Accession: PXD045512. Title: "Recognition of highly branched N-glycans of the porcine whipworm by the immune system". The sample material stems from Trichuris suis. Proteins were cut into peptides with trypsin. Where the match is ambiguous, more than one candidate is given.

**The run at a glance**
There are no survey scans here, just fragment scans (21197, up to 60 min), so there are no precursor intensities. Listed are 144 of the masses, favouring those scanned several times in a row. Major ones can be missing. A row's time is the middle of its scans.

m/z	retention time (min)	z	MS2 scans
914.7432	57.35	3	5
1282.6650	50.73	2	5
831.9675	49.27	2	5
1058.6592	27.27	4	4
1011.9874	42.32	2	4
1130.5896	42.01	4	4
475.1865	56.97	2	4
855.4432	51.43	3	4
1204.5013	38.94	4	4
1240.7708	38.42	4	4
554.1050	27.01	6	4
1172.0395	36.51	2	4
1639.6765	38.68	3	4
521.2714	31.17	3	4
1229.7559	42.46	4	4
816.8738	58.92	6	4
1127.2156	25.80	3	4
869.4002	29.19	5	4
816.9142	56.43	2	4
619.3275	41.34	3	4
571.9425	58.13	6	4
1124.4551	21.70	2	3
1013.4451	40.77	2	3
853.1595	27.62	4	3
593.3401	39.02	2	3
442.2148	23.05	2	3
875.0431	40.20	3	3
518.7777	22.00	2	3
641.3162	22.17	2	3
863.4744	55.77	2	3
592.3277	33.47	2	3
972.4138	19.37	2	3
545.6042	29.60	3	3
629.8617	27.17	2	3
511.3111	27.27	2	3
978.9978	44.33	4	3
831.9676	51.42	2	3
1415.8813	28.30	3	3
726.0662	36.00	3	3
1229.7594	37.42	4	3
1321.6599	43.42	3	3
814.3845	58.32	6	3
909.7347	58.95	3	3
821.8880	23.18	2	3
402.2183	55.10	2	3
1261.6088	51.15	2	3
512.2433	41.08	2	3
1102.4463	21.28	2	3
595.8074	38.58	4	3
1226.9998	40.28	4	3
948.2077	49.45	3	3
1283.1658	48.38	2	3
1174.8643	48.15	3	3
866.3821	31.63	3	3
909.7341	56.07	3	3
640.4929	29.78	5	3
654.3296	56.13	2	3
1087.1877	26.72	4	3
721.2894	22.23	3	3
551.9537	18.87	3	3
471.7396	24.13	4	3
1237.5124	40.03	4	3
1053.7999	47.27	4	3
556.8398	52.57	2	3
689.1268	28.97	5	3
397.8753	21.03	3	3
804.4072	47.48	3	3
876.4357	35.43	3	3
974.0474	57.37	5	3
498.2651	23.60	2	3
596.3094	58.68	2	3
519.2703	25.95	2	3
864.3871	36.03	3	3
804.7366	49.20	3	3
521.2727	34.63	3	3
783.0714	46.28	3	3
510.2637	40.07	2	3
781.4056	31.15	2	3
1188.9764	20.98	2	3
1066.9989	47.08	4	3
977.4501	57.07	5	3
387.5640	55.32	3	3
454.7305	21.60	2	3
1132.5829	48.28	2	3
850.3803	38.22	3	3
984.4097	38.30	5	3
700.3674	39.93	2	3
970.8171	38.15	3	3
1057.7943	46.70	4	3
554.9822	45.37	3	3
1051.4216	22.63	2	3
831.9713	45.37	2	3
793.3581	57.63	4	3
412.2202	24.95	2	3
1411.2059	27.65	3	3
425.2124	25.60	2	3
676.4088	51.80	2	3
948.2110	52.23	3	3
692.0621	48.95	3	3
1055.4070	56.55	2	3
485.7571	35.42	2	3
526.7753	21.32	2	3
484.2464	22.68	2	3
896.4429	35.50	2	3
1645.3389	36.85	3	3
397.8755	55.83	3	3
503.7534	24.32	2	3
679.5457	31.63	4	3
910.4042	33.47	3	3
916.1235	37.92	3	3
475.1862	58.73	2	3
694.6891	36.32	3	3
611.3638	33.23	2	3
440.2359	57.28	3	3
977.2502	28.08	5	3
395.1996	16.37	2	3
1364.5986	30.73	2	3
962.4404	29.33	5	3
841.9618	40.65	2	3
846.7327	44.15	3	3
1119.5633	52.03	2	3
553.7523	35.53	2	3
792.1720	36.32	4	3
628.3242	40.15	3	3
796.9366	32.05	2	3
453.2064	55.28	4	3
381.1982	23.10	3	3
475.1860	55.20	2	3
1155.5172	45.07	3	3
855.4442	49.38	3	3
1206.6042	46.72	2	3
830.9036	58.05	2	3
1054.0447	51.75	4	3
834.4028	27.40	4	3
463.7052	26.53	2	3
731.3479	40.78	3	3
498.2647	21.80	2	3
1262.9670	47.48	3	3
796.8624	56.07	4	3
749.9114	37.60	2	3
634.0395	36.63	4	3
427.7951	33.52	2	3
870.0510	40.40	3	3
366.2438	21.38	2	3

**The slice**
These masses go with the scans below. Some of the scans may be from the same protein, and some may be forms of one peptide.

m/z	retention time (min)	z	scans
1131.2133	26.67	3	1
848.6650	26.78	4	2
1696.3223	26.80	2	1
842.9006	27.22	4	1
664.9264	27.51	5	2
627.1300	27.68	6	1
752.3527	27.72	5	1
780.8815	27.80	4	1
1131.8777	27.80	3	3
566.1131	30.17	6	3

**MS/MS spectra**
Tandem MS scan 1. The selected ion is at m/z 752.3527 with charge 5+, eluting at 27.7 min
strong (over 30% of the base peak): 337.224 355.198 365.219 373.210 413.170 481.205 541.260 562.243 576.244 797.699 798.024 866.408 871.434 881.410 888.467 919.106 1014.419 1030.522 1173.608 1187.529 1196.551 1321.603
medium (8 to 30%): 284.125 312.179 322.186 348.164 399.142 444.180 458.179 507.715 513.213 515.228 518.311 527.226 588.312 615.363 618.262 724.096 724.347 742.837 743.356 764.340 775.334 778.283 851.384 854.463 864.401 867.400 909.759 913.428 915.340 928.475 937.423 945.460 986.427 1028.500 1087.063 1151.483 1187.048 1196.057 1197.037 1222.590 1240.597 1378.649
Leading candidate: HVEDHC(cam)HVHPDADGYRPPVATPPGIHIPEKC(cam)GY
Confidence: 0.90
Matched peaks: int(PDA) (284.125), b3-H2O+ (348.164), int(PEK) (355.198), int(PPVA) (365.219), b7++ (458.179), b4+ (481.205), b8++ (507.715), int(PEKC(cam)) (515.228), int(PGIHI) (518.311), y4+ (527.226), b9++ (576.244), int(PPGIHI) (615.363), b5+ (618.262), b6+ (778.283), b21+++ (797.699), y7+ (866.408), b24+++ (881.410), b7+ (915.340), b25+++ (919.106), y8-NH3+ (986.427), b8+ (1014.419), b9+ (1151.483), b21-H2O++ (1187.048), b21-NH3++ (1187.529), b21++ (1196.057), b21++ isotope (1196.551), b24++ (1321.603)

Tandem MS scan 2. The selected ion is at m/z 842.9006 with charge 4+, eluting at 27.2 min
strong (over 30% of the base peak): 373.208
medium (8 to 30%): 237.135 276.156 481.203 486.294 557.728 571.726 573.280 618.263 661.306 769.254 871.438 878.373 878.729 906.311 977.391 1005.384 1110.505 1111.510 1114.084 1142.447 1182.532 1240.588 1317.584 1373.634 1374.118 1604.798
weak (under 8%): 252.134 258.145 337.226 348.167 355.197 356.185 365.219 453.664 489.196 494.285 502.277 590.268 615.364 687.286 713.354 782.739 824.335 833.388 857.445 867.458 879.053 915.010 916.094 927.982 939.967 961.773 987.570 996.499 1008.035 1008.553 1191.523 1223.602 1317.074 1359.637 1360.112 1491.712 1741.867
Leading candidate: HVEDHC(triox)HVHPDADGYRPPVATPPGIHIPEK
Confidence: 0.90
Matched peaks: b2+ (237.135), int(PPG) (252.134), y2-H2O+ (258.145), y2+ (276.156), b3-H2O+ (348.167), y3-H2O+ (355.197), y3-NH3+ (356.185), int(PPVA) (365.219), y3+ (373.208), b7++ (453.664), b4+ (481.203), y4+ (486.294), y9++ (494.285), int(PPGIH) (502.277), b9++ (571.726), a5+ (590.268), int(PPGIHI) (615.364), b5+ (618.263), b6+ (769.254), y24+++ (867.458), b7+ (906.311), y17++ (915.010), b25+++ (916.094), b26+++ (961.773), a8+ (977.391), y9+ (987.570), b8+ (1005.384), y19++ (1008.035), y21++ (1114.084), b9+ (1142.447), b21-H2O++ (1182.532), b21++ (1191.523), b24++ (1317.074), b24++ isotope (1317.584), b25++ (1373.634)

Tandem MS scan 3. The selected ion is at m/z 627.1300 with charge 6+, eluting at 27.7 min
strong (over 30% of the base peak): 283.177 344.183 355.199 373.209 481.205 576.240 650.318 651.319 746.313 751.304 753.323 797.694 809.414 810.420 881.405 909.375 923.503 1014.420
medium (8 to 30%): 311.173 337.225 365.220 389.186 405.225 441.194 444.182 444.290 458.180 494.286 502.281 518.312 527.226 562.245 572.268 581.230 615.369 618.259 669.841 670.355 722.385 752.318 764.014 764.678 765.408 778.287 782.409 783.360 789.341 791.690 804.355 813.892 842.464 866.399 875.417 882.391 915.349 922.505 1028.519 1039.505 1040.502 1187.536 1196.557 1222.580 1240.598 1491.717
Same neutral mass as scan 1, at another charge and at about the same time. Shared peaks include scan 1's b7+, b7++, b8+, b9++, b21+++, b24+++, y4+ and y7+.
Leading candidate: HVEDHC(cam)HVHPDADGYRPPVATPPGIHIPEKC(cam)GY
Confidence: 0.90
Matched peaks: int(PEK) (355.199), int(PPVA) (365.220), int(PGIH) (405.225), b7++ (458.180), b4+ (481.205), int(PGIHI) (518.312), y4+ (527.226), b9++ (576.240), b5+ (618.259), y6+ (753.323), b20+++ (764.014), b6+ (778.287), b21+++ (797.694), y7+ (866.399), b24+++ (881.405), b7+ (915.349), b8+ (1014.420), b21-NH3++ (1187.536)

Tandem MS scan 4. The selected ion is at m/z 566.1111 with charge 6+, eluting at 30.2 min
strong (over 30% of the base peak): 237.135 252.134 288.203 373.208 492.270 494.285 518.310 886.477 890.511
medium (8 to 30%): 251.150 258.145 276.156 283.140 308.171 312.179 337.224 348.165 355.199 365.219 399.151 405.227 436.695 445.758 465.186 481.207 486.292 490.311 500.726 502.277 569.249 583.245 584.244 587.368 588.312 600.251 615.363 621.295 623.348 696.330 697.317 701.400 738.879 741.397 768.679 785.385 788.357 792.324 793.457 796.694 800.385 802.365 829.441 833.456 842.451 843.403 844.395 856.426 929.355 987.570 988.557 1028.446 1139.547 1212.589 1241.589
Leading candidate: HVEDHC(pam)HVHPDADGYRPPVATPPGIHIPEK
Confidence: 0.40
Matched peaks: b2+ (237.135), int(IH) (251.150), int(PPG) (252.134), y2-H2O+ (258.145), y2+ (276.156), int(GIH) (308.171), y5++ (312.179), b3-H2O+ (348.165), y3-H2O+ (355.199), int(PPVA) (365.219), y3+ (373.208), int(PDAD) (399.151), int(PGIH) (405.227), y8++ (445.758), b7++ (465.186), b4+ (481.207), y4+ (486.292), y9++ (494.285), int(PPGIH) (502.277), int(PGIHI) (518.310), b9++ (583.245), b5-H2O+ (600.251), int(PPGIHI) (615.363), y5+ (623.348), b20+++ (768.679), y7+ (793.457), b21+++ (802.365), y8+ (890.511), y9+ (987.570), b8+ (1028.446)

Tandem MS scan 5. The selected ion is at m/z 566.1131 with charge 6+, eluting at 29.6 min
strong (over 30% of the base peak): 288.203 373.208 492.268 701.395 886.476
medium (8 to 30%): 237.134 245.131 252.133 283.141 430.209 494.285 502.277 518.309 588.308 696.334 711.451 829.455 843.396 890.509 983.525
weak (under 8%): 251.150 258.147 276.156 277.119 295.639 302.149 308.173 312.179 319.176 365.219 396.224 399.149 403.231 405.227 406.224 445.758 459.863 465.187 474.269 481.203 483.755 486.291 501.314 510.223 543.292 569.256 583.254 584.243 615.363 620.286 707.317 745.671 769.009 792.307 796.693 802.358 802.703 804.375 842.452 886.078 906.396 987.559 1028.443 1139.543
Leading candidate: HVEDHC(pam)HVHPDADGYRPPVATPPGIHIPEK
Confidence: 0.40
Matched peaks: b2+ (237.134), int(PPG) (252.133), y2-H2O+ (258.147), y2+ (276.156), int(GIH) (308.173), y5++ (312.179), int(PPVA) (365.219), y3+ (373.208), int(PDAD) (399.149), int(PGIH) (405.227), y8++ (445.758), b11+++ (459.863), b7++ (465.187), b4+ (481.203), y4+ (486.291), y9++ (494.285), int(PPGIH) (502.277), int(PGIHI) (518.309), b9++ (583.254), int(PPGIHI) (615.363), b6+ (792.307), b21+++ (802.358), b24+++ (886.078), y8+ (890.509), y9+ (987.559), b8+ (1028.443)

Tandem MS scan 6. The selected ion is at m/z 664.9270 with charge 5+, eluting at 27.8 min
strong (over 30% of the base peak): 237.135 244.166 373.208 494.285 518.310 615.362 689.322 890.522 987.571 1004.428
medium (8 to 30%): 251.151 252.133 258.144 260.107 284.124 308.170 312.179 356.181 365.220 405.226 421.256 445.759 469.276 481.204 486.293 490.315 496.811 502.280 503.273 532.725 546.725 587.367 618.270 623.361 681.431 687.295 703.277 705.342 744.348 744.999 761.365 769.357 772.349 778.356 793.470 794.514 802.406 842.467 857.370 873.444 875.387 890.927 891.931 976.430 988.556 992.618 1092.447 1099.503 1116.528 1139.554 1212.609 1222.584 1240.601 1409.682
Compared with scan 2, this peptide measures about 47.97 Da lighter. Shared peaks include that scan's b2+, b4+, b5+, y3+, y4+, y9+ and y9++.
Leading candidate: HVEDHCHVHPDADGYRPPVATPPGIHIPEK
Confidence: 0.90
Matched peaks: b2+ (237.135), int(PPG) (252.133), y2-H2O+ (258.144), int(PDA) (284.124), int(GIH) (308.170), y5++ (312.179), y3-NH3+ (356.181), int(PPVA) (365.220), y3+ (373.208), int(PGIH) (405.226), int(GIHI) (421.256), y8++ (445.759), b4+ (481.204), y4+ (486.293), y9++ (494.285), int(PPGIH) (502.280), int(PGIHI) (518.310), int(PPGIHI) (615.362), b5+ (618.270), b20+++ (744.999), y9+ (987.571)

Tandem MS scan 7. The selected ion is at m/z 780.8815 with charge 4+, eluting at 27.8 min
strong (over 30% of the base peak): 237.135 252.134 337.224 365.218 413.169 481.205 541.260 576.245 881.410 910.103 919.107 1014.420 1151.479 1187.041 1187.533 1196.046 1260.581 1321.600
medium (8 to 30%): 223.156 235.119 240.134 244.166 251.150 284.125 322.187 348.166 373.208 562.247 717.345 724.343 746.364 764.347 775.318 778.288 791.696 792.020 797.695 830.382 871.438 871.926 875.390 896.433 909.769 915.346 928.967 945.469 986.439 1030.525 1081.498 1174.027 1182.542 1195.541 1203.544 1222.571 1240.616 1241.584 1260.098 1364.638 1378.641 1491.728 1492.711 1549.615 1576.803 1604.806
Relative to scan 1, the neutral mass is about 637.23 Da lighter. Recurring here: scan 1's b8+, b9+, b9++, b21++, b21+++, b24++, b24+++ and b25+++.
Leading candidate: HVEDHC(cam)HVHPDADGYRPPVATPPGIHIP
Confidence: 0.85
Matched peaks: int(IH-CO) (223.156), int(HP) (235.119), b2+ (237.135), int(IH) (251.150), int(PPG) (252.134), int(PDA) (284.125), b3-H2O+ (348.166), int(PPVA) (365.218), b4+ (481.205), b9++ (576.245), b13++ (775.318), b6+ (778.288), b21+++ (797.695), b24+++ (881.410), b7+ (915.346), b25+++ (919.107), b8+ (1014.420), b9+ (1151.479), b21-H2O++ (1187.041), b21-NH3++ (1187.533), b21++ (1196.046), b24++ (1321.600), b13+ (1549.615)

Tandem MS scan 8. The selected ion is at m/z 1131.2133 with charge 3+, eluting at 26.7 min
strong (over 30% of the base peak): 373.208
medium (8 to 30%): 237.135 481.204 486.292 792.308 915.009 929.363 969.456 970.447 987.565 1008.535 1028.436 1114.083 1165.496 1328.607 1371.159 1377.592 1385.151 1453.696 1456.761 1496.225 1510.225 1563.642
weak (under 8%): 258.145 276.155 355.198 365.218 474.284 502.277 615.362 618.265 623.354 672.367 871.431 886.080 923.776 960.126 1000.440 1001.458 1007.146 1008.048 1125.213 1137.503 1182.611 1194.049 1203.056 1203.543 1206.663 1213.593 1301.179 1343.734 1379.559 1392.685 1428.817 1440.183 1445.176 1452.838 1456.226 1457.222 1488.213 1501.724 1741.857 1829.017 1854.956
Relative to scan 6, the neutral mass is about 71.02 Da heavier. Shared peaks include that scan's b2+, b4+, b5+, y3+, y4+ and y9+.
Leading candidate: HVEDHC(pam)HVHPDADGYRPPVATPPGIHIPEK
Confidence: 0.90
Matched peaks: b2+ (237.135), y2-H2O+ (258.145), y2+ (276.155), y3-H2O+ (355.198), int(PPVA) (365.218), y3+ (373.208), b4+ (481.204), y4+ (486.292), int(PPGIH) (502.277), int(PPGIHI) (615.362), b5+ (618.265), y5+ (623.354), b6+ (792.308), y17++ (915.009), b7+ (929.363), y9+ (987.565), a8+ (1000.440), y19++ (1008.048), b8+ (1028.436), y21++ (1114.083), p-H2O+++ (1125.213), a9+ (1137.503), b9+ (1165.496), y22++ (1182.611), b21-H2O++ (1194.049), b21++ (1203.056), b24++ (1328.607), b11+ (1377.592), b25++ (1385.151), b26-NH3++ (1445.176), y14+ (1452.838), b26++ (1453.696), y26++ (1456.226), b27-NH3++ (1501.724), b27++ (1510.225), b13+ (1563.642), y17+ (1829.017)

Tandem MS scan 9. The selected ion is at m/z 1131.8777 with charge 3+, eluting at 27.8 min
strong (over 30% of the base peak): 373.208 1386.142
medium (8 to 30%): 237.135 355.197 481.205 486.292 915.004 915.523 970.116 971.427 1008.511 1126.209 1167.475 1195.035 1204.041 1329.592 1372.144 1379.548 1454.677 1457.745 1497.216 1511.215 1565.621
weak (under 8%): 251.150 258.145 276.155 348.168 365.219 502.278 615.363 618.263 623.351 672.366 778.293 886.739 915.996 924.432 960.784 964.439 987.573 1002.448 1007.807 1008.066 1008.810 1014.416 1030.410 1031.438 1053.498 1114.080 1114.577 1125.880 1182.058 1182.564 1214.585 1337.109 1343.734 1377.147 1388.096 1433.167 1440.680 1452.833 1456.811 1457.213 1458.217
Leading candidate: HVEDHC(cam)HVH(ox)PDADGYRPPVATPPGIHIPEK
Confidence: 0.40
Runners-up: HVEDHC(cam)H(ox)VHPDADGYRPPVATPPGIHIPEK (0.35)
The site of the modification is ambiguous.
Matched peaks for the first candidate: b2+ (237.135), int(IH) (251.150), y2-H2O+ (258.145), y2+ (276.155), b3-H2O+ (348.168), y3-H2O+ (355.197), int(PPVA) (365.219), y3+ (373.208), b4+ (481.205), y4+ (486.292), int(PPGIH) (502.278), int(PPGIHI) (615.363), b5+ (618.263), y5+ (623.351), b6+ (778.293), y17++ (915.004), b8+ (1014.416), y21++ (1114.080), y21++ isotope (1114.577), p-H2O+++ (1125.880), p-NH3+++ (1126.209), b9+ (1167.475), b21-H2O++ (1195.035), b21++ (1204.041), b24++ (1329.592), b25-H2O++ (1377.147), b11+ (1379.548), b25++ (1386.142), y14+ (1452.833), b26++ (1454.677), y26++ (1457.213), b27++ (1511.215), b13+ (1565.621)

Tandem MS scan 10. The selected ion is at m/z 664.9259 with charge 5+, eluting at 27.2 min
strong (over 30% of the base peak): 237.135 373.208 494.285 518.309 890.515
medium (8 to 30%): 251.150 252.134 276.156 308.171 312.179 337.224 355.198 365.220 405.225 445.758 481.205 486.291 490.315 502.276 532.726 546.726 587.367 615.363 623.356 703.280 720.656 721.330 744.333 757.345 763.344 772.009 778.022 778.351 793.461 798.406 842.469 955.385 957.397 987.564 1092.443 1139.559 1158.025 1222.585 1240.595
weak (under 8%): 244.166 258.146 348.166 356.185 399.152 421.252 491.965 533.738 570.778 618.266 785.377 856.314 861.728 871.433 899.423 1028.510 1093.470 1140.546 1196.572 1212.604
The same precursor as scan 6. Shared peaks include scan 6's b4+, b5+, y3+, y4+, y5++, y8++, y9+ and y9++.
Leading candidate: HVEDHCHVHPDADGYRPPVATPPGIHIPEK
Confidence: 0.90
Matched peaks: b2+ (237.135), int(IH) (251.150), int(PPG) (252.134), y2-H2O+ (258.146), y2+ (276.156), int(GIH) (308.171), y5++ (312.179), b3-H2O+ (348.166), y3-H2O+ (355.198), y3-NH3+ (356.185), int(PPVA) (365.220), y3+ (373.208), int(PDAD) (399.152), int(PGIH) (405.225), y8++ (445.758), b4+ (481.205), y4+ (486.291), y9++ (494.285), int(PPGIH) (502.276), int(PGIHI) (518.309), int(PPGIHI) (615.363), b5+ (618.266), y5+ (623.356), b19+++ (721.330), y7+ (793.461), y8+ (890.515), b8+ (957.397), y9+ (987.564)

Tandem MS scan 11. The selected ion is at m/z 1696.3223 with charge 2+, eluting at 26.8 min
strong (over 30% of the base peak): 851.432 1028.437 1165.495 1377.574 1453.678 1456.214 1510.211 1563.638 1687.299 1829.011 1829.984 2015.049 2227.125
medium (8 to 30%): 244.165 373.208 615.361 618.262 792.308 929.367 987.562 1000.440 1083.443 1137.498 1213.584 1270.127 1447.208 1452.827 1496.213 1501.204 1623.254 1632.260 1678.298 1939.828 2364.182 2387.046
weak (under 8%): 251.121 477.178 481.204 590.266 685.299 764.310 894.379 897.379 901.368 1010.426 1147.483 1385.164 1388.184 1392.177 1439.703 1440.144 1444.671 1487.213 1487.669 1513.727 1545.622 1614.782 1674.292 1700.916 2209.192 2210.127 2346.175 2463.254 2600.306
Same neutral mass as scan 8, at another charge and at about the same time. The peaks in common include scan 8's b25++, b26++, b27++, y3+, y9+, y14+, y17+ and y26++.
Leading candidate: HVEDHC(pam)HVHPDADGYRPPVATPPGIHIPEK
Confidence: 0.90
Matched peaks: y3+ (373.208), b4+ (481.204), a5+ (590.266), int(PPGIHI) (615.361), b5+ (618.262), a6+ (764.310), b6+ (792.308), a7+ (901.368), b7+ (929.367), y9+ (987.562), a8+ (1000.440), b8-H2O+ (1010.426), b8+ (1028.437), a9+ (1137.498), b9-H2O+ (1147.483), b9+ (1165.495), b11+ (1377.574), b25++ (1385.164), b26-H2O++ (1444.671), y26-H2O++ (1447.208), y14+ (1452.827), b26++ (1453.678), y26++ (1456.214), b27-H2O++ (1501.204), b27++ (1510.211), y27++ (1513.727), b13-H2O+ (1545.622), b13+ (1563.638), b29-NH3++ (1614.782), b29++ (1623.254), p-H2O++ (1687.299), y17+ (1829.011), b16+ (1939.828), y19+ (2015.049), y21-NH3+ (2210.127), y21+ (2227.125), y22-H2O+ (2346.175), y22+ (2364.182), b21-H2O+ (2387.046), y23+ (2463.254), y24+ (2600.306)

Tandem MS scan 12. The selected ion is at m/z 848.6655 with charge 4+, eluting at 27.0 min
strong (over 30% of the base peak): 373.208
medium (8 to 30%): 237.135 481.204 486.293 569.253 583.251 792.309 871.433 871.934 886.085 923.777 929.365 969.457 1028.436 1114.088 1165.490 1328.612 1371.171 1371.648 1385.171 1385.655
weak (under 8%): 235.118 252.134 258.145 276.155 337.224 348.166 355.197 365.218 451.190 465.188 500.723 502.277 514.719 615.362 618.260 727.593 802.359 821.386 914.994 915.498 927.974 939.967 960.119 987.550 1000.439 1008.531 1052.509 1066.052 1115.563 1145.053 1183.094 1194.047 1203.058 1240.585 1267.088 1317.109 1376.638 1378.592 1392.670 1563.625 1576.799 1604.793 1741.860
Leading candidate: HVEDHC(pam)HVHPDADGYRPPVATPPGIHIPEK
Confidence: 0.40
Matched peaks: int(HP) (235.118), b2+ (237.135), int(PPG) (252.134), y2-H2O+ (258.145), y2+ (276.155), b3-H2O+ (348.166), y3-H2O+ (355.197), int(PPVA) (365.218), y3+ (373.208), b7++ (465.188), b4+ (481.204), y4+ (486.293), int(PPGIH) (502.277), b8++ (514.719), b9++ (583.251), int(PPGIHI) (615.362), b5+ (618.260), b6+ (792.309), b21+++ (802.359), b24+++ (886.085), y17++ (914.994), y17++ isotope (915.498), b25+++ (923.777), b7+ (929.365), b26+++ (969.457), y9+ (987.550), a8+ (1000.439), b8+ (1028.436), y28+++ (1052.509), y21++ (1114.088), b9+ (1165.490), b21-H2O++ (1194.047), b21++ (1203.058), b24++ (1328.612), b25-NH3++ (1376.638), b25++ (1385.171), b13+ (1563.625)

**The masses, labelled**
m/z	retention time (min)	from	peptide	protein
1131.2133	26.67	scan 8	HVEDHC(pam)HVHPDADGYRPPVATPPGIHIPEK	Uncharacterized protein (A0A085N0C9)
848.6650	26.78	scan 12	HVEDHC(pam)HVHPDADGYRPPVATPPGIHIPEK (only a guess)	Uncharacterized protein (A0A085N0C9), if the peptide is right
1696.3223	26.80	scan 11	HVEDHC(pam)HVHPDADGYRPPVATPPGIHIPEK	Uncharacterized protein (A0A085N0C9)
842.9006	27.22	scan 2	HVEDHC(triox)HVHPDADGYRPPVATPPGIHIPEK	Uncharacterized protein (A0A085N0C9)
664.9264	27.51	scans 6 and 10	HVEDHCHVHPDADGYRPPVATPPGIHIPEK	Uncharacterized protein (A0A085N0C9)
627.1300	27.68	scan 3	HVEDHC(cam)HVHPDADGYRPPVATPPGIHIPEKC(cam)GY	Uncharacterized protein (A0A085N0C9)
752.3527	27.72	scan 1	HVEDHC(cam)HVHPDADGYRPPVATPPGIHIPEKC(cam)GY	Uncharacterized protein (A0A085N0C9)
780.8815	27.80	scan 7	HVEDHC(cam)HVHPDADGYRPPVATPPGIHIP	Uncharacterized protein (A0A085N0C9)
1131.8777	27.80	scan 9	HVEDHC(cam)HVH(ox)PDADGYRPPVATPPGIHIPEK (only a guess)	Uncharacterized protein (A0A085N0C9), if the peptide is right
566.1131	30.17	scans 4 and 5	HVEDHC(pam)HVHPDADGYRPPVATPPGIHIPEK (only a guess)	Uncharacterized protein (A0A085N0C9), if the peptide is right

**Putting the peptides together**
- Scans 1, 2, 3, 6, 7, 8, 10 and 11: 3 peptides of Uncharacterized protein (M514_10152, A0A085N0C9). These scans cover residues 216-248 of its 408 residues. Scans 4, 5, 9 and 12 may belong here too.